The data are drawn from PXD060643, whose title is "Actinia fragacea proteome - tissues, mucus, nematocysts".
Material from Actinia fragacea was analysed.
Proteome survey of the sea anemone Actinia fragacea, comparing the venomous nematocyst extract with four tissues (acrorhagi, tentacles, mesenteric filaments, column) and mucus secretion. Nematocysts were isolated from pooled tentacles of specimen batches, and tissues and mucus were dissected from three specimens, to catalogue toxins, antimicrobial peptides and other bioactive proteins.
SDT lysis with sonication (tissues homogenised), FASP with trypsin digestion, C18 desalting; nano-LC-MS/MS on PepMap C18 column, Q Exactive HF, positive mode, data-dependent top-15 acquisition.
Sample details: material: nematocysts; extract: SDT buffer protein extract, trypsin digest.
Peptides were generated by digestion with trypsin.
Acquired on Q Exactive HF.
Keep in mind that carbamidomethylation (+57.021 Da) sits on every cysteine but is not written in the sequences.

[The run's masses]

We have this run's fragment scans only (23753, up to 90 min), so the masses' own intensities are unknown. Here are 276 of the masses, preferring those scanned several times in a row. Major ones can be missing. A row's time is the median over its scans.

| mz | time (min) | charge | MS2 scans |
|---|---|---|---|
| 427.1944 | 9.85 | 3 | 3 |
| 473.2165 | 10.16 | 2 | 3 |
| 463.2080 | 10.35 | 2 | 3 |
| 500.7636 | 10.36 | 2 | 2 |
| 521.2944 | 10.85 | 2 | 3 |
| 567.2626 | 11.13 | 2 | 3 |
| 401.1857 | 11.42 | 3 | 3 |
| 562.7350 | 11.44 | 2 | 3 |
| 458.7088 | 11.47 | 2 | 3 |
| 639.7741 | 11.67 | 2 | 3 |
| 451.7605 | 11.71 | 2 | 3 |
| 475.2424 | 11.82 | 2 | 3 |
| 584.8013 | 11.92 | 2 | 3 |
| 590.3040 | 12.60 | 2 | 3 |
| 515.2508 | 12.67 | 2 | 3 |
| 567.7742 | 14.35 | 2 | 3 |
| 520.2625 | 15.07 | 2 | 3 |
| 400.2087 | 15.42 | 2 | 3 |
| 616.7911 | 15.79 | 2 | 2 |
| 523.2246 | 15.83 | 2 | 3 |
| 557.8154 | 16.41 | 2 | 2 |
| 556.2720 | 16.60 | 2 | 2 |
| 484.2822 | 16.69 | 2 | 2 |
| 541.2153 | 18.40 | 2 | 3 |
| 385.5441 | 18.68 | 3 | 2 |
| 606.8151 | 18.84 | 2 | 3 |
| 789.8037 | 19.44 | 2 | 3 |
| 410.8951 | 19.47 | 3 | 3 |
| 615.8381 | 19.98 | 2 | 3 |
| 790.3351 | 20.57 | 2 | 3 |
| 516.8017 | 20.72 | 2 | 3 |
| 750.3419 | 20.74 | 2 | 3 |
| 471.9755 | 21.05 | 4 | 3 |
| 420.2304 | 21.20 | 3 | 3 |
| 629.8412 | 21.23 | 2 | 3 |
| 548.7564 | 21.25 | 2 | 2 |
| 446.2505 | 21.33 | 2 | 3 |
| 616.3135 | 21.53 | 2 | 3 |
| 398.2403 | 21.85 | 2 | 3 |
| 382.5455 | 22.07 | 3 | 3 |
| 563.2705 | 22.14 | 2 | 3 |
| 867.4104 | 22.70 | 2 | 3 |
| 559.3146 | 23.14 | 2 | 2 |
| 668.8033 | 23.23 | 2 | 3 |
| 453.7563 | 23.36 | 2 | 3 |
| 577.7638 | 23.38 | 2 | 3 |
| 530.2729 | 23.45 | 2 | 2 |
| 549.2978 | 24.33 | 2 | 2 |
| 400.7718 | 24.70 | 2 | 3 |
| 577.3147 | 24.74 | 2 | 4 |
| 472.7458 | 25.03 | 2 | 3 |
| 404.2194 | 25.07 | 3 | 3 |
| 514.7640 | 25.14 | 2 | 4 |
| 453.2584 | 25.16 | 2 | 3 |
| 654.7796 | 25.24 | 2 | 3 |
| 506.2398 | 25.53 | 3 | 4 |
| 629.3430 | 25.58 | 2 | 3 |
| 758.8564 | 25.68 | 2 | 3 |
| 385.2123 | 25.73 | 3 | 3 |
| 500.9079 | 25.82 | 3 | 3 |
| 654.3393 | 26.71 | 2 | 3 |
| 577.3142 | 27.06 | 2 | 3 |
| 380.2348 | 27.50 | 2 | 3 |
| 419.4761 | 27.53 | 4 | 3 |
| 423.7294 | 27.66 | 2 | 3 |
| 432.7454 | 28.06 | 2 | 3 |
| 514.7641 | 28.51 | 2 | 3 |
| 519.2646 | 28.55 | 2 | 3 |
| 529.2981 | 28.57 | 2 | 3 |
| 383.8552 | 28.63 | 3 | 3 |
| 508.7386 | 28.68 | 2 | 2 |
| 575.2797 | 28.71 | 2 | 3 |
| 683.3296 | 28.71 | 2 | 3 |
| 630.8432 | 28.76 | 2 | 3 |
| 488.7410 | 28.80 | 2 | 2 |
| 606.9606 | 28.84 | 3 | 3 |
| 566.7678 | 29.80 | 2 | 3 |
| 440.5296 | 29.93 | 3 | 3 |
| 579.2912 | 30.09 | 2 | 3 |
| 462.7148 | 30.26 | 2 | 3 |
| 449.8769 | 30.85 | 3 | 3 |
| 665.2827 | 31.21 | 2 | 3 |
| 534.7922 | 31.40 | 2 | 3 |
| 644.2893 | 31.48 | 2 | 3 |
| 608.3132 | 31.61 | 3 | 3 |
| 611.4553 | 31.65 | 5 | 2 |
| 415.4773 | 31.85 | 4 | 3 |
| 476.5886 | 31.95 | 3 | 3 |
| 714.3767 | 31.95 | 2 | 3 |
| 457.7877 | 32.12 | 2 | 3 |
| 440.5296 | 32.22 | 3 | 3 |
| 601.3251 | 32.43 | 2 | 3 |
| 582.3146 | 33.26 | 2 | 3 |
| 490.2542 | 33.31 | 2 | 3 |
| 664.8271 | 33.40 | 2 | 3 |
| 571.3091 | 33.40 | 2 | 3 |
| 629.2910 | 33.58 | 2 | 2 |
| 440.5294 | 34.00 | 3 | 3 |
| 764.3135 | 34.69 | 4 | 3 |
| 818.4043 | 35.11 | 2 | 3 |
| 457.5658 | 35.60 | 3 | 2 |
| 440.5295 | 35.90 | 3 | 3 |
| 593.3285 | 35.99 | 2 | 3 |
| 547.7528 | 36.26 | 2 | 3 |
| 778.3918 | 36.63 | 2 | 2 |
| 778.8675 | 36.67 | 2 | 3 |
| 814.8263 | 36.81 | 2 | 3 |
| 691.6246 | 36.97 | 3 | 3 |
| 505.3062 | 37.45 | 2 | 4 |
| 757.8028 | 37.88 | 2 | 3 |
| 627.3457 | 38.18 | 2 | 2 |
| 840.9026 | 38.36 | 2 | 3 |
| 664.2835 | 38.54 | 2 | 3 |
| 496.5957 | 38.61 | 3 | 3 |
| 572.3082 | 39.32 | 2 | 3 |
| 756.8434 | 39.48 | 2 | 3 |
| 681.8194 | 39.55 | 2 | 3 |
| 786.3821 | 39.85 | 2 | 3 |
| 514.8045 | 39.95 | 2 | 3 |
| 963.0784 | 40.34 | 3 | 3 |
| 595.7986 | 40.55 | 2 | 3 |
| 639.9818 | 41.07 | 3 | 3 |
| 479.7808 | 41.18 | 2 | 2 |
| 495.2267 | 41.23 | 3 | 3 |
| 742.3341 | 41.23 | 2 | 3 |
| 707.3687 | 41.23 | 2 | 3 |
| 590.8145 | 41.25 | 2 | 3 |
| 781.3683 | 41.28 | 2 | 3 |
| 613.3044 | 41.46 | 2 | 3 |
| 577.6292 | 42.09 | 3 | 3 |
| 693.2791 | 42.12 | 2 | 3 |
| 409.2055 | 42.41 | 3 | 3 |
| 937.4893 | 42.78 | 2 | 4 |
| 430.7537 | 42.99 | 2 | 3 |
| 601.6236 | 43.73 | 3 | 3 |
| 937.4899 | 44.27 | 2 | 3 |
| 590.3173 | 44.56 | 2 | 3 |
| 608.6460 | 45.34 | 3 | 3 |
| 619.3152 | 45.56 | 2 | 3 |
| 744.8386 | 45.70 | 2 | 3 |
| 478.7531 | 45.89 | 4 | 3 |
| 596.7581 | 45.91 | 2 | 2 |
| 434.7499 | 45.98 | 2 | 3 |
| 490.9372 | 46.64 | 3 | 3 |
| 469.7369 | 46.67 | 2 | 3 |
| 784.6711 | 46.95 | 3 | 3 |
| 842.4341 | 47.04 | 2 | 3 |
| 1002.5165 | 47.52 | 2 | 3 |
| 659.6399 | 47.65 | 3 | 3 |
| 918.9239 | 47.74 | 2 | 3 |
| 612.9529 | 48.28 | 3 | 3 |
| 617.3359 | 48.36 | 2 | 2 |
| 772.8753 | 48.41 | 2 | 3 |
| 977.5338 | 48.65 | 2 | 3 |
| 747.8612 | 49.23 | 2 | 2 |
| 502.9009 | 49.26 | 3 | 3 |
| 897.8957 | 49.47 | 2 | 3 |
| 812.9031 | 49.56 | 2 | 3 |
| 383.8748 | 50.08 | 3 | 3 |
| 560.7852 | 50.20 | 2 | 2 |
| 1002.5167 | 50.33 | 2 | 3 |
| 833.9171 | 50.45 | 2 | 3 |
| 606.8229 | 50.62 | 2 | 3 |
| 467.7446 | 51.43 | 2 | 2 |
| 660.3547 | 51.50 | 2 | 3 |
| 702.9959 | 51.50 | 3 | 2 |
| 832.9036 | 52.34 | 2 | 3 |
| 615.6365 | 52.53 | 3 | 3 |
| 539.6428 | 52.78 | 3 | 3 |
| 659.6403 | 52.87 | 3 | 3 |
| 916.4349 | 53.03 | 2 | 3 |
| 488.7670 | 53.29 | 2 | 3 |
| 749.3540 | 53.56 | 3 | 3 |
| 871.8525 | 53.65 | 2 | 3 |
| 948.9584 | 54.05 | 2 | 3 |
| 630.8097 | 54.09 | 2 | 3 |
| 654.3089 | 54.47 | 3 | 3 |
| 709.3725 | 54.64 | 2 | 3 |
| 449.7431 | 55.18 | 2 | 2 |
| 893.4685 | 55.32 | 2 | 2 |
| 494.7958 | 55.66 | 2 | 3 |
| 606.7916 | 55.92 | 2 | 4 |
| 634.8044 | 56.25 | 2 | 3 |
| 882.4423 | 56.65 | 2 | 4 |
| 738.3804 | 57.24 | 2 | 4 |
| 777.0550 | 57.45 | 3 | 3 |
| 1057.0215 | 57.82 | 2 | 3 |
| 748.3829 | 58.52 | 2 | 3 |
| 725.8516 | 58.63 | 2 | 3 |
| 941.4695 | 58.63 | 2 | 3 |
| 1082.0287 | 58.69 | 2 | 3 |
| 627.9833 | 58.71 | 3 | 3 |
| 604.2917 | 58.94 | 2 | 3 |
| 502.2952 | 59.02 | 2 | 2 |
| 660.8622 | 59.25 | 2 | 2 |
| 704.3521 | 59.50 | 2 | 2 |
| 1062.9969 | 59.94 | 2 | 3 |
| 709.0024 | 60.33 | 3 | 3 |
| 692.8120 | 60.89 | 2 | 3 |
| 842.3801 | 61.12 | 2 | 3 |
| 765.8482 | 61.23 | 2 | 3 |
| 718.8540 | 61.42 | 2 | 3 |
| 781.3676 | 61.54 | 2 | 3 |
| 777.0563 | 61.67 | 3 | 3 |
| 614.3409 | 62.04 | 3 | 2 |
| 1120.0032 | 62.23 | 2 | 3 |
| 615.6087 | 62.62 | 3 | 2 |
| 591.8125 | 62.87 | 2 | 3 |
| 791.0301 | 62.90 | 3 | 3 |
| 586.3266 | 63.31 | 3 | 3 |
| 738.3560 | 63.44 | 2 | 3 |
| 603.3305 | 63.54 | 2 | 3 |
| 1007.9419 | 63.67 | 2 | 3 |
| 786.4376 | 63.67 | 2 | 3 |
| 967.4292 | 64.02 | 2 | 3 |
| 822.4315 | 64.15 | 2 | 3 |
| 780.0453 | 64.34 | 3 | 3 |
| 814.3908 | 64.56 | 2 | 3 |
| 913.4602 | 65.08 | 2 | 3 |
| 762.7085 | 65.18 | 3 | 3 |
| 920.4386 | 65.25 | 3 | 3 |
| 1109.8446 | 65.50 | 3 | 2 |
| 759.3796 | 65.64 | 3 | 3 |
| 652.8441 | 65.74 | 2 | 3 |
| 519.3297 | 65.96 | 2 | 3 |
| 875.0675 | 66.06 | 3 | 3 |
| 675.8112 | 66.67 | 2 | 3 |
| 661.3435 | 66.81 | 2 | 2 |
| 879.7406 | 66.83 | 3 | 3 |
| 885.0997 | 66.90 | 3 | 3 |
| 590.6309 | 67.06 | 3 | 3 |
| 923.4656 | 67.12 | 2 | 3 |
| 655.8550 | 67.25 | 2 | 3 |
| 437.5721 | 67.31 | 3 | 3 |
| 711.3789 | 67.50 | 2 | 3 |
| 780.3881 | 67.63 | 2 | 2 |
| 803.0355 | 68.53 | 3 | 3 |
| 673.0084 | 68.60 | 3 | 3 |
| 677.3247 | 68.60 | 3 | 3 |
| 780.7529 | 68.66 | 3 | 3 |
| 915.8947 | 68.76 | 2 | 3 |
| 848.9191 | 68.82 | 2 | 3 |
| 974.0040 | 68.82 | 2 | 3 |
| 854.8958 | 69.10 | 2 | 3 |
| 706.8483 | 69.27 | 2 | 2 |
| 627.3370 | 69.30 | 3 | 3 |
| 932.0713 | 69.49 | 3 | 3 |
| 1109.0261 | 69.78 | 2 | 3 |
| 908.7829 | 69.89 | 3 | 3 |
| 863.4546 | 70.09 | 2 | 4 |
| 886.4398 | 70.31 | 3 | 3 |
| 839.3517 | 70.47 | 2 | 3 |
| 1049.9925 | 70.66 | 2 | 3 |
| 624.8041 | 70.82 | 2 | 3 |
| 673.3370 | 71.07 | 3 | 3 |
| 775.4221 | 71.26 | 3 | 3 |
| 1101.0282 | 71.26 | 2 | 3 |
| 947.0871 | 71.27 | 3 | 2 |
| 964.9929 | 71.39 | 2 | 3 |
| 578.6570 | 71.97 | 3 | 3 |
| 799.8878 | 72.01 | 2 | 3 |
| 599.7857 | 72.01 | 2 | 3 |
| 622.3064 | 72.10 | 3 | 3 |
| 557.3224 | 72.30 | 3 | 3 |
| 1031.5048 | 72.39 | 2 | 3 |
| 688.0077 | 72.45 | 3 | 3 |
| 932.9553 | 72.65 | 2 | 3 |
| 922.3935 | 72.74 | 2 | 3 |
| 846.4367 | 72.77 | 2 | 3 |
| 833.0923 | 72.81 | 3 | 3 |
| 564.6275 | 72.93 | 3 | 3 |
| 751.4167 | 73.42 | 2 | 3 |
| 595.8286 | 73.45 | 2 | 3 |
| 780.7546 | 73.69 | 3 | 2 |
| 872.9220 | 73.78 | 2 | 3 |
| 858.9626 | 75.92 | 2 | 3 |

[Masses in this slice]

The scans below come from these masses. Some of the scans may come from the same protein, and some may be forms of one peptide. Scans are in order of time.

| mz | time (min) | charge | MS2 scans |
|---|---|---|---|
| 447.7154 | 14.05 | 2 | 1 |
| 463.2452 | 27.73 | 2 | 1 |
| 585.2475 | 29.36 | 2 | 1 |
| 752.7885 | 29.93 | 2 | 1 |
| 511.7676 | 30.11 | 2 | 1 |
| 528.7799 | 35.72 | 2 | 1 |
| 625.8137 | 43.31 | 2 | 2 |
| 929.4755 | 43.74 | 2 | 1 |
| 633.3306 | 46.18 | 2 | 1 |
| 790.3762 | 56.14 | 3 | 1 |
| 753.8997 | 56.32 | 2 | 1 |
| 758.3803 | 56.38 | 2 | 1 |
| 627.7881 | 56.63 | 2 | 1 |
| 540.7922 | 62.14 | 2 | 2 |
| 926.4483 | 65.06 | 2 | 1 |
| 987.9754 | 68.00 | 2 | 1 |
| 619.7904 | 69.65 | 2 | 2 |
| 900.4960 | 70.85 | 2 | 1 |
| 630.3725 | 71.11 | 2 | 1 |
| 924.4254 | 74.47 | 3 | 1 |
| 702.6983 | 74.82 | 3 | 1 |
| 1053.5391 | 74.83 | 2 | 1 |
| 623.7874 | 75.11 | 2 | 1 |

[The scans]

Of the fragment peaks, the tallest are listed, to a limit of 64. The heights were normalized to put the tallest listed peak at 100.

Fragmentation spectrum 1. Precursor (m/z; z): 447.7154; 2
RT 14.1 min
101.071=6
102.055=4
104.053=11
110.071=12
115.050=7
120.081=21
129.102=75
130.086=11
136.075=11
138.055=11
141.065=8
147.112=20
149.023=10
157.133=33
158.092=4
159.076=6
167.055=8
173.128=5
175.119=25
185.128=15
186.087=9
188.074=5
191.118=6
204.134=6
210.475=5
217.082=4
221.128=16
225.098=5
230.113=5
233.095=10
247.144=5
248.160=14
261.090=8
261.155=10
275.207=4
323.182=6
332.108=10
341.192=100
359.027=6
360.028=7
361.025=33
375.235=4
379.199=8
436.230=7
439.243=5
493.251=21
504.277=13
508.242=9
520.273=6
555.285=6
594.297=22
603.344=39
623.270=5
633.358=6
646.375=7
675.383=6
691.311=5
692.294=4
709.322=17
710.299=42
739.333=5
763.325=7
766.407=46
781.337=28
Proposed peptide: LASDEMTK
Probability correct: 99%
Alternative assignments: none close
From: Maestro heat-like repeat-containing protein family member 1 (LOC116308942, A0A6P8J5D3, Actinia tenebrosa)
Marked peaks: 129.102 [y1-H2O] | 710.299 [y6] | 157.133 [a2] | 781.337 [y7] | 147.112 [y1] | 185.128 [b2] | 248.160 [y2] | 104.053 [Imm-M] | 130.086 [y1-NH3] | 332.108 [int. SDE] | 508.242 [y4] | 379.199 [y3] | 763.325 [y7-H2O] | 623.270 [y5] | 102.055 [Imm-E] | 692.294 [y6-H2O]
Likely also present: GGADTGFNR (2+), giving 115.050 [b2] | 175.119 [y1] | 186.087 [b3] | 436.230 [y3] | 493.251 [y4] | 594.297 [y5] | 709.322 [y6]

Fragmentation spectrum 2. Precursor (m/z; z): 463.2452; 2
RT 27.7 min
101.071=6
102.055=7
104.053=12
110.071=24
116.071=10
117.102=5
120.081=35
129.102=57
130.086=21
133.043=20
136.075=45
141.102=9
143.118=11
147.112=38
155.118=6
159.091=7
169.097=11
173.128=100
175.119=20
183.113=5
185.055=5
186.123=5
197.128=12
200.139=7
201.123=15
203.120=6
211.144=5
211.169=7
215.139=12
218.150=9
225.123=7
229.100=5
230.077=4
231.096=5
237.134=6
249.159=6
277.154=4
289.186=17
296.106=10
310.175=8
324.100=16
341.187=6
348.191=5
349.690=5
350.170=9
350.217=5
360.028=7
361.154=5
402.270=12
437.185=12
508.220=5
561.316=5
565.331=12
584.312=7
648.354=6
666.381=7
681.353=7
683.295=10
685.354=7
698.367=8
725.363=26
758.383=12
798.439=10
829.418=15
Proposed peptide: SLCYIAAK
Probability correct: 95%
Alternative assignments: none close
From: Maestro heat-like repeat-containing protein family member 1 (LOC116308942, A0A6P8J5D3, Actinia tenebrosa)
Marked peaks: 173.128 [a2] | 129.102 [y1-H2O] | 136.075 [Imm-Y] | 147.112 [y1] | 725.363 [y6] | 130.086 [y1-NH3] | 133.043 [Imm-C(cam)] | 289.186 [y3] | 201.123 [b2] | 402.270 [y4] | 437.185 [int. LCY] | 565.331 [y5] | 218.150 [y2] | 200.139 [y2-H2O] | 508.220 [int. CYIA] | 183.113 [b2-H2O] | 361.154 [b3] | 348.191 [int. YIA]

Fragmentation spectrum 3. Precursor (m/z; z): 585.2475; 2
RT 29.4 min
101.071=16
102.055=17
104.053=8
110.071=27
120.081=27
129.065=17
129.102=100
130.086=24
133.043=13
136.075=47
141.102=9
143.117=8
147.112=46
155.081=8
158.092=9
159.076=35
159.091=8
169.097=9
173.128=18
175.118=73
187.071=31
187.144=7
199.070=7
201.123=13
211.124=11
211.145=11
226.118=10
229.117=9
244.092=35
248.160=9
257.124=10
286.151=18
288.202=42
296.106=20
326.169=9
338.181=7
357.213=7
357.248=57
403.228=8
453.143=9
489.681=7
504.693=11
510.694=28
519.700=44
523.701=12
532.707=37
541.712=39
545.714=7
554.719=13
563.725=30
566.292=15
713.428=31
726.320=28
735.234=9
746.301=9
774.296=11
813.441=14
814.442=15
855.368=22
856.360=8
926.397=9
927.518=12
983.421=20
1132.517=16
Proposed peptide: DAGAECYDLR
Probability correct: 99%
Alternative assignments: none close
From: Scavenger receptor cysteine-rich type 1 protein M130-like (LOC116287702, A0A6P8HC42, Actinia tenebrosa)
Marked peaks: 175.118 [y1] | 136.075 [Imm-Y] | 288.202 [y2] | 244.092 [b3] | 159.076 [a2] | 187.071 [b2] | 726.320 [y5] | 855.368 [y6] | 983.421 [y8] | 102.055 [Imm-E] | 566.292 [y4] | 133.043 [Imm-C(cam)] | 926.397 [y7] | 453.143 [int. ECY] | 158.092 [y1-NH3] | 403.228 [y3]

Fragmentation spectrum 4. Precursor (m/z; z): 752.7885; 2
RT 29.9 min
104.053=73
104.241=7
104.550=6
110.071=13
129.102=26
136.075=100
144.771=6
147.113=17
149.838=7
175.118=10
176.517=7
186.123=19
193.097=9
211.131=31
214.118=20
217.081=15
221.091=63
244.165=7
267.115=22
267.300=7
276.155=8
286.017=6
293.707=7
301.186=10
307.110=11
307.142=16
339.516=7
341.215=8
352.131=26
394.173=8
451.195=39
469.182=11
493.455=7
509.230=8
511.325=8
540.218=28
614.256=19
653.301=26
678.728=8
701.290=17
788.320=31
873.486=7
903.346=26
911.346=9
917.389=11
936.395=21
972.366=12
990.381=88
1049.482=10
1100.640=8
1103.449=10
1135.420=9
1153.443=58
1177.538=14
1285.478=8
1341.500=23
Proposed peptide: YGMYSDSSYGSCK
Probability correct: 99%
Alternative assignments: none close
From: Nicastrin (LOC116299907, A0A6P8I7D1, Actinia tenebrosa)
Marked peaks: 136.075 [Imm-Y] | 990.381 [y9] | 104.053 [Imm-M] | 221.091 [b2] | 1153.443 [y10] | 451.195 [y4] | 788.320 [y7] | 352.131 [b3] | 129.102 [y1-H2O] | 903.346 [y8] | 1341.500 [y12] | 614.256 [y5] | 147.113 [y1] | 701.290 [y6] | 307.142 [y2] | 972.366 [y9-H2O] | 193.097 [a2] | 394.173 [y3]

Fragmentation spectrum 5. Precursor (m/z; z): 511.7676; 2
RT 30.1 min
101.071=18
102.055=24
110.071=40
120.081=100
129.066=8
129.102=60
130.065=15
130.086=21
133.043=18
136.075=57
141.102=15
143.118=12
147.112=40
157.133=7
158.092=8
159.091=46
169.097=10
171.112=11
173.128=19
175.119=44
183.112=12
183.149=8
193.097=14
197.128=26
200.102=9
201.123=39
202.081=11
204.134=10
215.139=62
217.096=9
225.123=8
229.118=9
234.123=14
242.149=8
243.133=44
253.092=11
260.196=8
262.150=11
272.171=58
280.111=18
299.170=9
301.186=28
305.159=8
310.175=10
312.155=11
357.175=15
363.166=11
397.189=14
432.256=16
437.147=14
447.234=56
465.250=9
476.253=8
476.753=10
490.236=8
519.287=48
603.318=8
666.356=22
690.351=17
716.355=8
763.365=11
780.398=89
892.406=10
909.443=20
Proposed peptide: LENFSAVSR
Probability correct: 99%
Alternative assignments: none close
From: Coiled-coil domain-containing protein CG32809-like isoform X3 (LOC116302944, A0A6P8IMI1, Actinia tenebrosa)
Marked peaks: 120.081 [Imm-F] | 780.398 [y7] | 215.139 [a2] | 519.287 [y5] | 243.133 [b2] | 175.119 [y1] | 102.055 [Imm-E] | 666.356 [y6] | 909.443 [y8] | 432.256 [y4] | 357.175 [b3] | 262.150 [y2] | 763.365 [y7-NH3] | 892.406 [y8-NH3] | 158.092 [y1-NH3] | 225.123 [b2-H2O]

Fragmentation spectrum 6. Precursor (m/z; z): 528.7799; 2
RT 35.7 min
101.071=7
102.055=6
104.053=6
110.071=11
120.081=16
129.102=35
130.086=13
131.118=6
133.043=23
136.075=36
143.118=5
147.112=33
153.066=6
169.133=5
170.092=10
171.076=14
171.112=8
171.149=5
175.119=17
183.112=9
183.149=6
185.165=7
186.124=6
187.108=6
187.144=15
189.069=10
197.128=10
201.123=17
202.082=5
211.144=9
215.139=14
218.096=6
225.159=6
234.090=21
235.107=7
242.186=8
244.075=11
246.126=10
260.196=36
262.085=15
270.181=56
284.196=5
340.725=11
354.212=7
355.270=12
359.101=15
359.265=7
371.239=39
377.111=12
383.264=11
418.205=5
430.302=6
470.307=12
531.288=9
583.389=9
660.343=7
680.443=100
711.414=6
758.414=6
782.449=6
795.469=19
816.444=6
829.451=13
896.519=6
Proposed peptide: CTDPLVPVR
Probability correct: 99%
Alternative assignments: none close
From: Maestro heat-like repeat-containing protein family member 1 (LOC116308942, A0A6P8J5D3, Actinia tenebrosa)
Marked peaks: 680.443 [y6] | 371.239 [y3] | 133.043 [a1] | 234.090 [a2] | 795.469 [y7] | 175.119 [y1] | 359.101 [b3-H2O] | 262.085 [b2] | 377.111 [b3] | 470.307 [y4] | 340.725 [y6²⁺] | 244.075 [b2-H2O] | 583.389 [y5] | 354.212 [y3-NH3] | 896.519 [y8]

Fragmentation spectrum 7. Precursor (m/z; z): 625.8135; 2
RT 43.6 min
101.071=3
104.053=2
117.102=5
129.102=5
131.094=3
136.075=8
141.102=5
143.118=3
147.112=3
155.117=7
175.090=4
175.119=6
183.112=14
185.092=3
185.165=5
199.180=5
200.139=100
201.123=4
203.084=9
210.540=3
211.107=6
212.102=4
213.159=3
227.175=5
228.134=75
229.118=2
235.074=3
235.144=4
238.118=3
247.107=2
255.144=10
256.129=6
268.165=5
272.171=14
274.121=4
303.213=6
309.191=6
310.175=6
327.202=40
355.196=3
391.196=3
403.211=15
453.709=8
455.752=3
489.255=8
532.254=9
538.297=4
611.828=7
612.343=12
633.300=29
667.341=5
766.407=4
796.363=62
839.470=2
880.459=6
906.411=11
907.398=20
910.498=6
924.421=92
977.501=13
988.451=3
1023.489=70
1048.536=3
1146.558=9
Proposed peptide: NLVQYTEMPR
Probability correct: 99%
Alternative assignments: none close
From: Epoxide hydrolase 1-like (LOC116306879, A0A6P8IZD5, Actinia tenebrosa)
Marked peaks: 200.139 [a2] | 924.421 [y7] | 228.134 [b2] | 1023.489 [y8] | 796.363 [y6] | 327.202 [b3] | 633.300 [y5] | 907.398 [y7-NH3] | 403.211 [y3] | 272.171 [y2] | 906.411 [y7-H2O] | 255.144 [y2-NH3] | 532.254 [y4] | 136.075 [Imm-Y] | 453.709 [y7-H2O²⁺] | 310.175 [b3-NH3] | 175.119 [y1] | 211.107 [b2-NH3] | 309.191 [b3-H2O] | 185.165 [int. LV-CO] | 101.071 [Imm-Q] | 213.159 [int. LV] | 391.196 [int. VQY] | 104.053 [Imm-M]
Likely also present: MAAPNVETYVR (2+), giving 203.084 [b2] | 274.121 [b3] | 538.297 [y4] | 667.341 [y5] | 766.407 [y6] | 977.501 [y8] | 1048.536 [y9]

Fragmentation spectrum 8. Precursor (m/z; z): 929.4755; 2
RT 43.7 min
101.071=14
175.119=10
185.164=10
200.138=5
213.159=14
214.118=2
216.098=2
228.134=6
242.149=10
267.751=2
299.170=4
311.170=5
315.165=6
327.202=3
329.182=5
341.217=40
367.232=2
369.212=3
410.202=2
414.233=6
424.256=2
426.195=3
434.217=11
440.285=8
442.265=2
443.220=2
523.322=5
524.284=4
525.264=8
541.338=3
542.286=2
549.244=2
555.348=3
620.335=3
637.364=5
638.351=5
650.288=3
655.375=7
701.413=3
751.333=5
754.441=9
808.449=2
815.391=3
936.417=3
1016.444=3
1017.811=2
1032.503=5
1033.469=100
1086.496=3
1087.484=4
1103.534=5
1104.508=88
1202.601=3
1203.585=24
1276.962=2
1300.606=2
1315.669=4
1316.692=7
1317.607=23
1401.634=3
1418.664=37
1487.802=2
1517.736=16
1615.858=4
Proposed peptide: VIQVTNVAPNATTDQMR
Probability correct: 99%
Alternative assignments: none close
From: Probable splicing factor, arginine/serine-rich 7 (LOC116302769, A0A6P8INQ6, Actinia tenebrosa)
Marked peaks: 1033.469 [y9] | 1104.508 [y10] | 341.217 [b3] | 1418.664 [y13] | 1203.585 [y11] | 1317.607 [y12] | 1517.736 [y14] | 213.159 [b2] | 101.071 [Imm-Q] | 434.217 [y3] | 185.164 [a2] | 242.149 [int. IQ] | 175.119 [y1] | 754.441 [b7] | 440.285 [b4] | 655.375 [b6] | 228.134 [int. QV] | 315.165 [int. VTN] | 414.233 [int. VTNV] | 200.138 [int. QV-CO] | 329.182 [int. QVT] | 311.170 [int. QVT-H2O] | 638.351 [b6-NH3] | 523.322 [b5-H2O] | 637.364 [b6-H2O] | 751.333 [y6] | 1087.484 [y10-NH3] | 1401.634 [y13-NH3] | 541.338 [b5] | 936.417 [y8] | 1016.444 [y9-NH3] | 1086.496 [y10-H2O] | 650.288 [y5] | 549.244 [y4] | 216.098 [int. TN] | 442.265 [int. IQVT] | 214.118 [int. NV] | 808.449 [b8-NH3] | 443.220 [int. QVTN]

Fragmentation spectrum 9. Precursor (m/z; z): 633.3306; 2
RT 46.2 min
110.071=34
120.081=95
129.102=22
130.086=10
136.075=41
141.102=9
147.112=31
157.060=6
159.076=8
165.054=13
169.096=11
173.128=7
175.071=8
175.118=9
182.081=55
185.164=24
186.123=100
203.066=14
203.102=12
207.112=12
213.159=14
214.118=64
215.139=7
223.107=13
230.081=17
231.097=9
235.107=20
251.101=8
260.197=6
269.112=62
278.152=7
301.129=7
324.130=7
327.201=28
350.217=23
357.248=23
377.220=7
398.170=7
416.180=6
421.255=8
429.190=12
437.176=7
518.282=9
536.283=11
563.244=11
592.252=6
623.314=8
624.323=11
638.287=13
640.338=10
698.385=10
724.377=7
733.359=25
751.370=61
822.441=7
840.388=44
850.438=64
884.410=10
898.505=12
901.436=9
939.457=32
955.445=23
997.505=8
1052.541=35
Proposed peptide: NVLVGENYVMK
Probability correct: 99%
Alternative assignments: none close
From: receptor protein-tyrosine kinase (LOC116297618, A0A6P8I1S7, Actinia tenebrosa)
Marked peaks: 186.123 [a2] | 214.118 [b2] | 840.388 [y7] | 136.075 [Imm-Y] | 1052.541 [y9] | 939.457 [y8] | 147.112 [y1] | 327.201 [b3] | 129.102 [y1-H2O] | 624.323 [precursor-H2O²⁺] | 130.086 [y1-NH3] | 377.220 [y3] | 278.152 [y2]

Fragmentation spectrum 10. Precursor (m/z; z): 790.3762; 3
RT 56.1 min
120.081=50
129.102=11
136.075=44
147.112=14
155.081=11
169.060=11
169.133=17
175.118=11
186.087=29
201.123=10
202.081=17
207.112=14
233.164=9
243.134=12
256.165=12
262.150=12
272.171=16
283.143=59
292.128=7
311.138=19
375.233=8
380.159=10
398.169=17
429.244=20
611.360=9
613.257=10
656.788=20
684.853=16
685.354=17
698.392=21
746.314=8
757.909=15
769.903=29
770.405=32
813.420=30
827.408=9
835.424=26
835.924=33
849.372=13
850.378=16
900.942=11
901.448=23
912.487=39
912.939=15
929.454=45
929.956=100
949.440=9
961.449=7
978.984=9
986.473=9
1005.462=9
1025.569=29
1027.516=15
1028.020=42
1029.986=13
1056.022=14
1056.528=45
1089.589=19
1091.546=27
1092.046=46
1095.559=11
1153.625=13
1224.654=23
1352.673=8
Proposed peptide: FYSFGNGEDQAQIVDSHVISR
Probability correct: 99%
Alternative assignments: none close
From: Uncharacterized protein LOC116286600 (LOC116286600, A0A6P8GXL8, Actinia tenebrosa)
Marked peaks: 283.143 [a2] | 120.081 [Imm-F] | 136.075 [Imm-Y] | 912.487 [y8] | 813.420 [y7] | 1025.569 [y9] | 1224.654 [y11] | 698.392 [y6] | 311.138 [b2] | 398.169 [b3] | 912.939 [y17²⁺] | 1153.625 [y10] | 1029.986 [y19²⁺] | 262.150 [y2] | 175.118 [y1] | 380.159 [b3-H2O] | 611.360 [y5] | 827.408 [y15²⁺] | 986.473 [y18²⁺] | 375.233 [y3] | 292.128 [int. SFG]

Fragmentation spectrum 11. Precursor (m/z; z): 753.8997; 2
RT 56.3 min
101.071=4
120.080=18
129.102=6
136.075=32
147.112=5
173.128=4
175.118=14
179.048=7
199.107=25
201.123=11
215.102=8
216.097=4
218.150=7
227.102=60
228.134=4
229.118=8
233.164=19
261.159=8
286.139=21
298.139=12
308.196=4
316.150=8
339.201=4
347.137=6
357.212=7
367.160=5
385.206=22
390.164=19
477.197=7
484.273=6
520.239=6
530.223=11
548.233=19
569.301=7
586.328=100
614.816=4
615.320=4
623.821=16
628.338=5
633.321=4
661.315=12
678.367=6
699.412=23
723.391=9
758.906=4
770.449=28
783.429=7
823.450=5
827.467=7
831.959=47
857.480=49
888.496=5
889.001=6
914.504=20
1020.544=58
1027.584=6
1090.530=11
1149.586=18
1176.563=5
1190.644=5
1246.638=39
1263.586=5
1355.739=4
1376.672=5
Proposed peptide: LFPEYSAIPVQSR
Probability correct: 99%
Alternative assignments: none close
From: Probable splicing factor, arginine/serine-rich 7 (LOC116302769, A0A6P8INQ6, Actinia tenebrosa)
Marked peaks: 586.328 [y5] | 227.102 [int. PE] | 1020.544 [y9] | 857.480 [y8] | 1246.638 [y11] | 136.075 [Imm-Y] | 770.449 [y7] | 199.107 [int. PE-CO] | 699.412 [y6] | 390.164 [int. PEY] | 233.164 [a2] | 548.233 [int. PEYSA] | 1149.586 [y10] | 120.080 [Imm-F] | 623.821 [y11²⁺] | 175.118 [y1] | 661.315 [int. PEYSAI] | 261.159 [b2] | 569.301 [y5-NH3] | 477.197 [int. PEYS] | 1376.672 [y12-NH3] | 228.134 [int. VQ] | 615.320 [y11-H2O²⁺ iso1] | 101.071 [Imm-Q] | 216.097 [int. QS] | 614.816 [y11-H2O²⁺]

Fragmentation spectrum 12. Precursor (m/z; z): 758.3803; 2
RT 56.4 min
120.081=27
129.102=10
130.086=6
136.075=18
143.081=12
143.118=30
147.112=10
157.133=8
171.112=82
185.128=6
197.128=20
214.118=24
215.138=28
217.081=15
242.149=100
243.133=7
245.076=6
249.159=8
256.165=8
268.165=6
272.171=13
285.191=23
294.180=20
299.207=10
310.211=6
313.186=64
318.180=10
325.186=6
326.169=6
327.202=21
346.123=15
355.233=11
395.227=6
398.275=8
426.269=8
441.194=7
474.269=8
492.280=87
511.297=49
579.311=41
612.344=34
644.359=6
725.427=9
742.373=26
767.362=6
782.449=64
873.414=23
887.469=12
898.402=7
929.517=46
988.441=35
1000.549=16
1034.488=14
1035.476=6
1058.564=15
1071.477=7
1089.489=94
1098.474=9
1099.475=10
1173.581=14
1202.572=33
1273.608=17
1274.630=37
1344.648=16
Proposed peptide: VAAAITDMYSPTFK picked at isotope +1
Probability correct: 99%
Alternative assignments: none close
From: Uncharacterized protein LOC116286600 (LOC116286600, A0A6P8GXL8, Actinia tenebrosa)
Marked peaks: 242.149 [b3] | 1089.489 [y9] | 492.280 [y4] | 171.112 [b2] | 313.186 [b4] | 579.311 [y5] | 988.441 [y8] | 1202.572 [y10] | 143.118 [a2] | 215.138 [int. IT] | 120.081 [Imm-F] | 742.373 [y6] | 214.118 [int. AAA] | 285.191 [a4] | 873.414 [y7] | 327.202 [int. AAAI] | 197.128 [int. IT-H2O] | 294.180 [y2] | 136.075 [Imm-Y] | 1273.608 [y11] | 1344.648 [y12] | 217.081 [int. TD] | 143.081 [int. AA] | 129.102 [y1-H2O] | 147.112 [y1] | 157.133 [int. AI-CO] | 256.165 [int. AAI] | 426.269 [b5] | 474.269 [y4-H2O] | 398.275 [a5] | 1071.477 [y9-H2O] | 395.227 [y3] | 185.128 [int. AI] | 130.086 [y1-NH3]

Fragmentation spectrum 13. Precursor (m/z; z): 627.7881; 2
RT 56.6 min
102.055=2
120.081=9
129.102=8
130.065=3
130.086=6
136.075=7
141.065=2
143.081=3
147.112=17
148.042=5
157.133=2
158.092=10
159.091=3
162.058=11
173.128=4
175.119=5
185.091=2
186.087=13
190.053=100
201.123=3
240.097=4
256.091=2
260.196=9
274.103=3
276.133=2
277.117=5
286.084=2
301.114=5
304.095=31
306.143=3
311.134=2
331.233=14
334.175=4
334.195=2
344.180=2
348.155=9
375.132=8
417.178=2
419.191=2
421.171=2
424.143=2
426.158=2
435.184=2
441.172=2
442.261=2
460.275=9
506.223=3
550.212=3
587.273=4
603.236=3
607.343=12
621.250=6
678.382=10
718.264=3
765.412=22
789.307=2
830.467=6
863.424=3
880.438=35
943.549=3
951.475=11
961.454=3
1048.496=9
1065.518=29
Proposed peptide: (ac)-M(ox)NADSAFEALK
Probability correct: 99%
Alternative assignments: none close
From: Uncharacterized protein LOC116300908 (LOC116300908, A0A6P8IGD0, Actinia tenebrosa)
Marked peaks: 190.053 [b1] | 880.438 [y8] | 304.095 [b2] | 1065.518 [y10] | 765.412 [y7] | 147.112 [y1] | 331.233 [y3] | 186.087 [int. NA] | 607.343 [y5] | 951.475 [y9] | 162.058 [a1] | 678.382 [y6] | 158.092 [int. NA-CO] | 348.155 [int. AFE] | 1048.496 [y10-NH3] | 460.275 [y4] | 120.081 [Imm-F] | 260.196 [y2] | 129.102 [y1-H2O] | 375.132 [b3] | 130.086 [y1-NH3] | 301.114 [int. NAD] | 277.117 [int. FE] | 240.097 [b2-CH4SO] | 274.103 [int. ADS] | 306.143 [int. SAF] | 419.191 [int. AFEA] | 421.171 [int. DSAF] | 442.261 [y4-H2O] | 435.184 [int. SAFE] | 256.091 [int. ADS-H2O] | 311.134 [b3-CH4SO] | 286.084 [b2-H2O] | 102.055 [Imm-E] | 426.158 [b4-CH4SO]

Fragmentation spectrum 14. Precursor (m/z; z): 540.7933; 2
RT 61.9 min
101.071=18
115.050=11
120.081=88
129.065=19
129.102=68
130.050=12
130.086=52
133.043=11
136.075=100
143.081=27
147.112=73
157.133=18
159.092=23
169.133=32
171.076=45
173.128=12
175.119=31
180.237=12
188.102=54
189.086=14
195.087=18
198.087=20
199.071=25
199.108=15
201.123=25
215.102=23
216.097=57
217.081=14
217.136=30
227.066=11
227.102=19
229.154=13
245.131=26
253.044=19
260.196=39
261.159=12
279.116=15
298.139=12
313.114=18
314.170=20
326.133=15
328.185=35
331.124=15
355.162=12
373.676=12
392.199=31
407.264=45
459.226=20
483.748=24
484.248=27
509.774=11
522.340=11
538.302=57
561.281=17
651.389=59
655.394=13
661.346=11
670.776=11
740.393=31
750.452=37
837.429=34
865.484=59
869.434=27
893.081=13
Proposed peptide: NTDVLMFIK
Probability correct: 75%
Alternative assignments: none close
Marked peaks: 120.081 [Imm-F] | 147.112 [y1] | 129.102 [y1-H2O] | 865.484 [y7] | 651.389 [y5] | 538.302 [y4] | 216.097 [b2] | 188.102 [a2] | 130.086 [y1-NH3] | 407.264 [y3] | 260.196 [y2] | 750.452 [y6] | 328.185 [int. DVL] | 392.199 [int. LMF] | 199.071 [b2-NH3] | 198.087 [b2-H2O] | 459.226 [int. DVLM] | 313.114 [b3-H2O] | 331.124 [b3]

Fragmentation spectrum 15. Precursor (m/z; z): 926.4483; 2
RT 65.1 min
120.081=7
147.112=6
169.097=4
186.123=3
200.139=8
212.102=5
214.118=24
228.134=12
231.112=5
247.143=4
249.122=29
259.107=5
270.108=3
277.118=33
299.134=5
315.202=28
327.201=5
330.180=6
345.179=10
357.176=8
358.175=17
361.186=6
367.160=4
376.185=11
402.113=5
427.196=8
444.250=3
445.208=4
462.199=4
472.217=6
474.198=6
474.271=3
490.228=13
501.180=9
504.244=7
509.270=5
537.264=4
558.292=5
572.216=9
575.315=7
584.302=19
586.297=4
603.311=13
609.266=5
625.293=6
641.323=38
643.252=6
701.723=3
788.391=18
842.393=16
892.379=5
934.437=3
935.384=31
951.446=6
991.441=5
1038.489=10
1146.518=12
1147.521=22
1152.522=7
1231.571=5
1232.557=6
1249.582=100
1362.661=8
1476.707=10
Proposed peptide: EFVNLPNSYFGPGDPAK
Probability correct: 99%
Alternative assignments: none close
From: Uncharacterized protein LOC116286600 (LOC116286600, A0A6P8GXL8, Actinia tenebrosa)
Marked peaks: 1249.582 [y12] | 641.323 [y7] | 277.118 [b2] | 249.122 [a2] | 315.202 [y3] | 214.118 [int. VN] | 584.302 [y6] | 788.391 [y8] | 358.175 [b3-H2O] | 490.228 [b4] | 603.311 [b5] | 228.134 [int. NL] | 376.185 [b3] | 1476.707 [y14] | 1038.489 [y10] | 1362.661 [y13] | 200.139 [y2-H2O] | 120.081 [Imm-F] | 1152.522 [y11] | 575.315 [a5] | 951.446 [y9] | 361.186 [int. FVN] | 472.217 [b4-H2O] | 625.293 [y12²⁺] | 1232.557 [y12-NH3] | 147.112 [y1] | 327.201 [int. VNL] | 212.102 [int. PN] | 1231.571 [y12-H2O] | 259.107 [b2-H2O] | 609.266 [int. PNSYF] | 299.134 [int. PNS] | 462.199 [int. PNSY] | 247.143 [int. FV] | 169.097 [int. PA] | 367.160 [int. PGDP] | 186.123 [int. VN-CO] | 270.108 [int. PGD] | 474.271 [int. FVNL]

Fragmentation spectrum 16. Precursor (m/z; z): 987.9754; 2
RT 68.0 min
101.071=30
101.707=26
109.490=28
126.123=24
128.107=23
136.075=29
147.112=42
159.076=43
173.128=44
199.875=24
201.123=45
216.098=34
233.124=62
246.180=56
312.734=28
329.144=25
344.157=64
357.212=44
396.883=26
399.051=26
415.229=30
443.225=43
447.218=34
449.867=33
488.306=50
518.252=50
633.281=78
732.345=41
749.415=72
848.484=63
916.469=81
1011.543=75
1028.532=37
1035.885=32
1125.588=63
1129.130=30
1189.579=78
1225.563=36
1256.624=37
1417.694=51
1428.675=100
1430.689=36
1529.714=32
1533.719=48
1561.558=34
Proposed peptide: TGGQVDDLCIALVDAANDK
Probability correct: 99%
Alternative assignments: none close
From: Maestro heat-like repeat-containing protein family member 1 (LOC116308942, A0A6P8J5D3, Actinia tenebrosa)
Marked peaks: 916.469 [y9] | 633.281 [y6] | 1189.579 [y11] | 1011.543 [y10-H2O] | 344.157 [b4] | 1417.694 [y13] | 518.252 [y5] | 443.225 [b5] | 159.076 [b2] | 147.112 [y1] | 732.345 [y7] | 447.218 [y4] | 216.098 [b3] | 415.229 [a5] | 101.071 [Imm-Q]

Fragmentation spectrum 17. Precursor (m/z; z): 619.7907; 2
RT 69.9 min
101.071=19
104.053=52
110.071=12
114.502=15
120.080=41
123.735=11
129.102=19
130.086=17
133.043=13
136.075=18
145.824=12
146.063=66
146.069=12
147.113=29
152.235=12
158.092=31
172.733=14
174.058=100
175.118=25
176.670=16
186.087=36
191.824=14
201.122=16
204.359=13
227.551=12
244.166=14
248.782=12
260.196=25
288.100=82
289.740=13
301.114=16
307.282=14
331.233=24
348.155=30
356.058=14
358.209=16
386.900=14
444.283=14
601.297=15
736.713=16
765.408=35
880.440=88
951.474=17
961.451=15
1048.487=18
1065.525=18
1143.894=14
Against scan 13, the neutral mass is about 15.99 Da lighter. Shared peaks include that scan's y1, y2, y3, y7, y8, y9 and y10. Shifted by that mass: that scan's b1 to 174.058, b2 to 288.100.
Proposed peptide: (ac)-MNADSAFEALK
Probability correct: 99%
Alternative assignments: none close
From: Uncharacterized protein LOC116300908 (LOC116300908, A0A6P8IGD0, Actinia tenebrosa)
Marked peaks: 174.058 [b1] | 880.440 [y8] | 288.100 [b2] | 146.063 [a1] | 104.053 [Imm-M] | 120.080 [Imm-F] | 186.087 [int. NA] | 765.408 [y7] | 158.092 [int. NA-CO] | 348.155 [int. AFE] | 147.113 [y1] | 260.196 [y2] | 331.233 [y3] | 129.102 [y1-H2O] | 1048.487 [y10-NH3] | 1065.525 [y10] | 130.086 [y1-NH3] | 951.474 [y9] | 301.114 [int. NAD]

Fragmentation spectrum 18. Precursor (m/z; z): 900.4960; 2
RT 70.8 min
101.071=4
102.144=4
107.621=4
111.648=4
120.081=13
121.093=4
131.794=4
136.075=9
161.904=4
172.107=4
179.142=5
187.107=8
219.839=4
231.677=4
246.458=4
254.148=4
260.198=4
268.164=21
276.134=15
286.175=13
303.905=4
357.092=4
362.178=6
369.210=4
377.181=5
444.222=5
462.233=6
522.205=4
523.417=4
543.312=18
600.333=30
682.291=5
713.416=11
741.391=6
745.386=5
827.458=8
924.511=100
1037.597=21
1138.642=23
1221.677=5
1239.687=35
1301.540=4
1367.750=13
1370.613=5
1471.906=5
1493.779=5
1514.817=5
Proposed peptide: VSVFQTTLPNIGPGELK
Probability correct: 99%
Alternative assignments: none close
From: Protein transport protein Sec24A-like (LOC116307682, A0A6P8J2N8, Actinia tenebrosa)
Marked peaks: 924.511 [y9] | 1239.687 [y12] | 600.333 [y6] | 1138.642 [y11] | 268.164 [b3-H2O] | 1037.597 [y10] | 543.312 [y5] | 276.134 [int. FQ] | 1367.750 [y13] | 286.175 [b3] | 120.081 [Imm-F] | 713.416 [y7] | 187.107 [b2] | 827.458 [y8] | 462.233 [int. SVFQ] | 1514.817 [y14] | 377.181 [int. FQT] | 1221.677 [y12-H2O] | 745.386 [b7-H2O] | 260.198 [y2] | 101.071 [Imm-Q]

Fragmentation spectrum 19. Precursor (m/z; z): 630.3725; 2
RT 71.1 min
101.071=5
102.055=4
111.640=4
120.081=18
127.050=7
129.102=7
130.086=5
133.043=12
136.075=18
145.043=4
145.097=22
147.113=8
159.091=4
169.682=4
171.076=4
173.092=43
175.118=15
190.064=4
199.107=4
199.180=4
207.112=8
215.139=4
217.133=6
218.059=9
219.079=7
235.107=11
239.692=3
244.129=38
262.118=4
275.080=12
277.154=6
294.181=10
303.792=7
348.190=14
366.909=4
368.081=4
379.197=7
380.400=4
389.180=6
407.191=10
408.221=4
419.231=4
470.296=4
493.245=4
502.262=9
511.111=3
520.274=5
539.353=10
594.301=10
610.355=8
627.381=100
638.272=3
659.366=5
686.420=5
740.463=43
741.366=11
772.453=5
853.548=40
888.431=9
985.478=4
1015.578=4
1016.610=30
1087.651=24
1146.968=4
Proposed peptide: TAAYLIPLLER
Probability correct: 99%
Alternative assignments: none close
From: RNA helicase (LOC116297162, A0A6P8I0E1, Actinia tenebrosa)
Marked peaks: 627.381 [y5] | 173.092 [b2] | 740.463 [y6] | 853.548 [y7] | 244.129 [b3] | 1016.610 [y8] | 1087.651 [y9] | 145.097 [a2] | 136.075 [Imm-Y] | 175.118 [y1] | 348.190 [int. AYL] | 235.107 [int. AY] | 407.191 [b4] | 502.262 [b5-H2O] | 207.112 [int. AY-CO] | 610.355 [y5-NH3] | 379.197 [a4] | 277.154 [int. YL] | 389.180 [b4-H2O] | 520.274 [b5] | 102.055 [Imm-E]

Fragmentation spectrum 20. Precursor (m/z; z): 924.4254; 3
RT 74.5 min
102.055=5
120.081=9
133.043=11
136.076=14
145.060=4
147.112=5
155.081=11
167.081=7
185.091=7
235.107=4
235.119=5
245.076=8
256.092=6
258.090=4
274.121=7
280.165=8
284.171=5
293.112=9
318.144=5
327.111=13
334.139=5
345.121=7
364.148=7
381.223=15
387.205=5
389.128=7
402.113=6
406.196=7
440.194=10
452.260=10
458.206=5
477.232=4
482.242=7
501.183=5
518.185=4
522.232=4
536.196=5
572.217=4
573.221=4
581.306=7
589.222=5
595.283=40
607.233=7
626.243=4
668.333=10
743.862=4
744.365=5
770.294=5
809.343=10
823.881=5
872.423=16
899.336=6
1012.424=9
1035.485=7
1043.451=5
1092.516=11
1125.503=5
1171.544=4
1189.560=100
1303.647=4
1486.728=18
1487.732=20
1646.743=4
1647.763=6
Proposed peptide: GSEDFAYEIICPSIPGYGFSEAPHK
Probability correct: 99%
Alternative assignments: none close
From: Epoxide hydrolase 1-like (LOC116306879, A0A6P8IZD5, Actinia tenebrosa)
Marked peaks: 1189.560 [y11] | 595.283 [y11²⁺] | 1487.732 [y14 iso1] | 1486.728 [y14] | 872.423 [y8] | 381.223 [y3] | 136.076 [Imm-Y] | 327.111 [int. CPS-H2O] | 133.043 [Imm-C(cam)] | 1092.516 [y10] | 155.081 [int. PG] | 452.260 [y4] | 668.333 [y6] | 1012.424 [b9] | 293.112 [int. YE] | 120.081 [Imm-F] | 245.076 [int. ED] | 167.081 [int. PS-H2O] | 185.091 [int. PS] | 581.306 [y5] | 274.121 [int. IC] | 345.121 [int. CPS] | 389.128 [b4] | 1035.485 [y9] | 607.233 [b6] | 406.196 [int. YEI] | 364.148 [int. AYE] | 256.092 [b3-H2O] | 899.336 [b8] | 458.206 [int. ICPS] | 1125.503 [b10] | 102.055 [Imm-E] | 589.222 [b6-H2O] | 770.294 [b7] | 387.205 [int. IIC] | 318.144 [int. PGY] | 536.196 [b5] | 744.365 [y14²⁺ iso1] | 235.119 [int. PH] | 284.171 [y2] | 823.881 [y15²⁺] | 147.112 [y1] | 334.139 [int. DFA] | 477.232 [int. AYEI] | 145.060 [b2] | 1171.544 [y11-H2O] | 1646.743 [y15] | 235.107 [int. AY] | 522.232 [int. PGYGF] | 518.185 [b5-H2O] | 743.862 [y14²⁺] | 258.090 [int. CP]

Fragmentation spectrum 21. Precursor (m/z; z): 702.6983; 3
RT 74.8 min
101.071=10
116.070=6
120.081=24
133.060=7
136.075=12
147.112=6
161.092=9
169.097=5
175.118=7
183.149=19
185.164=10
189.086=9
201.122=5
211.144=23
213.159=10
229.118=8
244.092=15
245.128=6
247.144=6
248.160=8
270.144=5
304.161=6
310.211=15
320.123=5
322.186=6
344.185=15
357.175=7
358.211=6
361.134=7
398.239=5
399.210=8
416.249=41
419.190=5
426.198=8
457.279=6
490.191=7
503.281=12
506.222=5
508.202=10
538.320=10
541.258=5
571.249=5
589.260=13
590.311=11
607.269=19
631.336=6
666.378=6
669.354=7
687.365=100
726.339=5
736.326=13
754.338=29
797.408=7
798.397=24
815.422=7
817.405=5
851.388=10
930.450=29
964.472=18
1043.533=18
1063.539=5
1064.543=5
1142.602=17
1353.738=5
Proposed peptide: TSGDFVFPIVLDQPSSPATK
Probability correct: 99%
Alternative assignments: none close
From: Maestro heat-like repeat-containing protein family member 1 (LOC116308942, A0A6P8J5D3, Actinia tenebrosa)
Marked peaks: 687.365 [y7] | 416.249 [y4] | 930.450 [y9] | 754.338 [b7] | 120.081 [Imm-F] | 798.397 [y8-NH3] | 211.144 [int. PI] | 607.269 [b6] | 183.149 [int. PI-CO] | 964.472 [b9] | 1043.533 [y10] | 1142.602 [y11] | 310.211 [int. PIV] | 244.092 [int. DQ] | 344.185 [y7²⁺] | 589.260 [b6-H2O] | 736.326 [b7-H2O] | 503.281 [y5] | 590.311 [y6] | 213.159 [int. IV] | 851.388 [b8] | 185.164 [int. IV-CO] | 508.202 [b5] | 538.320 [int. PIVLD] | 101.071 [Imm-Q] | 189.086 [b2] | 161.092 [a2] | 248.160 [y2] | 229.118 [int. LD] | 399.210 [y8-H2O²⁺] | 669.354 [y7-H2O] | 490.191 [b5-H2O] | 361.134 [b4] | 815.422 [y8] | 357.175 [int. LDQ] | 797.408 [y8-H2O] | 247.144 [int. FV] | 358.211 [int. FPI] | 147.112 [y1] | 116.070 [y2-NH3²⁺] | 457.279 [int. VFPI] | 666.378 [int. PIVLDQ] | 245.128 [int. FP] | 320.123 [int. GDF] | 1064.543 [b10 iso1] | 201.122 [int. LD-CO] | 270.144 [int. PAT] | 726.339 [a7] | 398.239 [y4-H2O] | 169.097 [int. PA] | 1063.539 [b10] | 419.190 [int. GDFV] | 541.258 [int. PSSPAT]

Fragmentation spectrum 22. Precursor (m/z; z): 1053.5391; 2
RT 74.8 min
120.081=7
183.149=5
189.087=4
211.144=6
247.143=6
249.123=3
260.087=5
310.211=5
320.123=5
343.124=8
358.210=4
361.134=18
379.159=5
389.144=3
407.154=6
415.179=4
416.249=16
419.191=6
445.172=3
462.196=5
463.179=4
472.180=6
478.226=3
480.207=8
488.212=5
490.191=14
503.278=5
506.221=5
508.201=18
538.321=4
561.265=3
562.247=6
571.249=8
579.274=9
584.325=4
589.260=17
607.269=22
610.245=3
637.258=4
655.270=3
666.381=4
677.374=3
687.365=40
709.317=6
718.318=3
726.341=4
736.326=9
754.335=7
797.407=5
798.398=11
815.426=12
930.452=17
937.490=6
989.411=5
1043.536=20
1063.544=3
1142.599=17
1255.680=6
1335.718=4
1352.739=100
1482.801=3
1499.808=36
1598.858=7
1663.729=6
The same neutral mass as scan 21, at another charge and at about the same time. Recurring here: that scan's b10, y4, y5, y7, y8, y9, y10 and y11.
Proposed peptide: TSGDFVFPIVLDQPSSPATK
Probability correct: 99%
Alternative assignments: none close
From: Maestro heat-like repeat-containing protein family member 1 (LOC116308942, A0A6P8J5D3, Actinia tenebrosa)
Marked peaks: 1352.739 [y13] | 687.365 [y7] | 1499.808 [y14] | 607.269 [b6] | 1043.536 [y10] | 361.134 [b4] | 508.201 [b5] | 930.452 [y9] | 1142.599 [y11] | 589.260 [b6-H2O] | 416.249 [y4] | 490.191 [b5-H2O] | 815.426 [y8] | 798.398 [y8-NH3] | 579.274 [a6] | 736.326 [b7-H2O] | 480.207 [a5] | 343.124 [b4-H2O] | 120.081 [Imm-F] | 754.335 [b7] | 1598.858 [y15] | 247.143 [int. FV] | 211.144 [int. PI] | 419.191 [int. GDFV] | 407.154 [int. SGDF] | 1255.680 [y12] | 320.123 [int. GDF] | 797.407 [y8-H2O] | 310.211 [int. PIV] | 183.149 [int. PI-CO] | 503.278 [y5] | 260.087 [int. SGD] | 189.087 [b2] | 358.210 [int. FPI] | 666.381 [int. PIVLDQ] | 726.341 [a7] | 538.321 [int. PIVLD] | 1335.718 [y13-NH3] | 1063.544 [b10]

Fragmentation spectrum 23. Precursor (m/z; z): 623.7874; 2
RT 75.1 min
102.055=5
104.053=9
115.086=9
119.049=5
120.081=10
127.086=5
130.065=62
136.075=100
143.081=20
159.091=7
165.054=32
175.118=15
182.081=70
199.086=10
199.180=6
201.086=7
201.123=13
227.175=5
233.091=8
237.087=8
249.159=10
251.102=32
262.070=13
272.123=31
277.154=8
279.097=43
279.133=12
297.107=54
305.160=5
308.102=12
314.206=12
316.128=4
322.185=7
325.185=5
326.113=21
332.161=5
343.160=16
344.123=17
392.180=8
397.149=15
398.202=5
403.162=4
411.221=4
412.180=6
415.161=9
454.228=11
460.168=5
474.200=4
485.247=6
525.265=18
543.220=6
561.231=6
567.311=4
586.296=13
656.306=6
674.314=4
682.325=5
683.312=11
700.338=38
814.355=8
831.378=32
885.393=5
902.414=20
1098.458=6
Proposed peptide: AAEAMSLLYDY
Probability correct: 99%
Alternative assignments: none close
From: Maestro heat-like repeat-containing protein family member 1 (LOC116308942, A0A6P8J5D3, Actinia tenebrosa)
Marked peaks: 136.075 [Imm-Y] | 182.081 [y1] | 297.107 [y2] | 279.097 [y2-H2O] | 272.123 [b3] | 143.081 [b2] | 343.160 [b4] | 314.206 [int. SLL] | 115.086 [a2] | 104.053 [Imm-M] | 392.180 [int. LYD] | 561.231 [b6] | 656.306 [b7-H2O] | 543.220 [b6-H2O] | 102.055 [Imm-E] | 460.168 [y3] | 332.161 [int. MSL] | 403.162 [int. AEAM] | 474.200 [b5] | 674.314 [b7]

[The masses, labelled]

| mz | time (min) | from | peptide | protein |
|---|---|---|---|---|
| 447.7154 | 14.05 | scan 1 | LASDEMTK | Maestro heat-like repeat-containing protein family member 1 (A0A6P8J5D3) |
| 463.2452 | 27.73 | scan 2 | SLCYIAAK | Maestro heat-like repeat-containing protein family member 1 (A0A6P8J5D3) |
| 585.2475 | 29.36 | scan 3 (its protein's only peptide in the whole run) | DAGAECYDLR | Scavenger receptor cysteine-rich type 1 protein M130-like (A0A6P8HC42) (rests on one peptide) |
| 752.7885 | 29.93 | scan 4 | YGMYSDSSYGSCK | Nicastrin (A0A6P8I7D1) |
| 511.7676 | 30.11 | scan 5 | LENFSAVSR | Coiled-coil domain-containing protein CG32809-like isoform X3 (A0A6P8IMI1) |
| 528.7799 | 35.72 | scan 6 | CTDPLVPVR | Maestro heat-like repeat-containing protein family member 1 (A0A6P8J5D3) |
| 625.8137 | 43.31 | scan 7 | NLVQYTEMPR | Epoxide hydrolase 1-like (A0A6P8IZD5) |
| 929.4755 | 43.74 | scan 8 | VIQVTNVAPNATTDQMR | Probable splicing factor, arginine/serine-rich 7 (A0A6P8INQ6) |
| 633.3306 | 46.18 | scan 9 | NVLVGENYVMK | receptor protein-tyrosine kinase (A0A6P8I1S7) |
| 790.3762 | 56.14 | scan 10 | FYSFGNGEDQAQIVDSHVISR | Uncharacterized protein LOC116286600 (A0A6P8GXL8) |
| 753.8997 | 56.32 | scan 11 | LFPEYSAIPVQSR | Probable splicing factor, arginine/serine-rich 7 (A0A6P8INQ6) |
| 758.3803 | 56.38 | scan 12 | VAAAITDMYSPTFK picked at isotope +1 | Uncharacterized protein LOC116286600 (A0A6P8GXL8) |
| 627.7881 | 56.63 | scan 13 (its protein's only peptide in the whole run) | (ac)-M(ox)NADSAFEALK | Uncharacterized protein LOC116300908 (A0A6P8IGD0) (rests on one peptide) |
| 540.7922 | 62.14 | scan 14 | NTDVLMFIK (uncertain) | - |
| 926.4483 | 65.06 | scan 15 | EFVNLPNSYFGPGDPAK | Uncharacterized protein LOC116286600 (A0A6P8GXL8) |
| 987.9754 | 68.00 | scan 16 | TGGQVDDLCIALVDAANDK | Maestro heat-like repeat-containing protein family member 1 (A0A6P8J5D3) |
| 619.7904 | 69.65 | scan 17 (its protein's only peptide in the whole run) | (ac)-MNADSAFEALK | Uncharacterized protein LOC116300908 (A0A6P8IGD0) (rests on one peptide) |
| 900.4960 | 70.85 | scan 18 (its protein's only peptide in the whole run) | VSVFQTTLPNIGPGELK | Protein transport protein Sec24A-like (A0A6P8J2N8) (rests on one peptide) |
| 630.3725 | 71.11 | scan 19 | TAAYLIPLLER | RNA helicase (A0A6P8I0E1) |
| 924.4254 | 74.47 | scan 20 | GSEDFAYEIICPSIPGYGFSEAPHK | Epoxide hydrolase 1-like (A0A6P8IZD5) |
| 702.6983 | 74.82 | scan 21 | TSGDFVFPIVLDQPSSPATK | Maestro heat-like repeat-containing protein family member 1 (A0A6P8J5D3) |
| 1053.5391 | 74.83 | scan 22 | TSGDFVFPIVLDQPSSPATK | Maestro heat-like repeat-containing protein family member 1 (A0A6P8J5D3) |
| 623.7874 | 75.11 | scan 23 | AAEAMSLLYDY | Maestro heat-like repeat-containing protein family member 1 (A0A6P8J5D3) |

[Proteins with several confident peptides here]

- Scans 1, 2, 6, 16, 21, 22 and 23: 6 peptides of Maestro heat-like repeat-containing protein family member 1 (LOC116308942, A0A6P8J5D3, Actinia tenebrosa). These scans cover residues 9-27, 98-105, 514-521, 871-890, 993-1001 and 1642-1652 of its 1652 residues.
- Scans 7 and 20: 2 peptides of Epoxide hydrolase 1-like (LOC116306879, A0A6P8IZD5, Actinia tenebrosa). These scans cover residues 424-448 and 659-668 of its 695 residues.
- Scans 8 and 11: 2 peptides of Probable splicing factor, arginine/serine-rich 7 (LOC116302769, A0A6P8INQ6, Actinia tenebrosa). These scans cover residues 12-28 and 42-54 of its 673 residues.
- Scans 10, 12 and 15: 3 peptides of Uncharacterized protein LOC116286600 (LOC116286600, A0A6P8GXL8, Actinia tenebrosa). These scans cover residues 88-104, 190-203 and 600-620 of its 908 residues.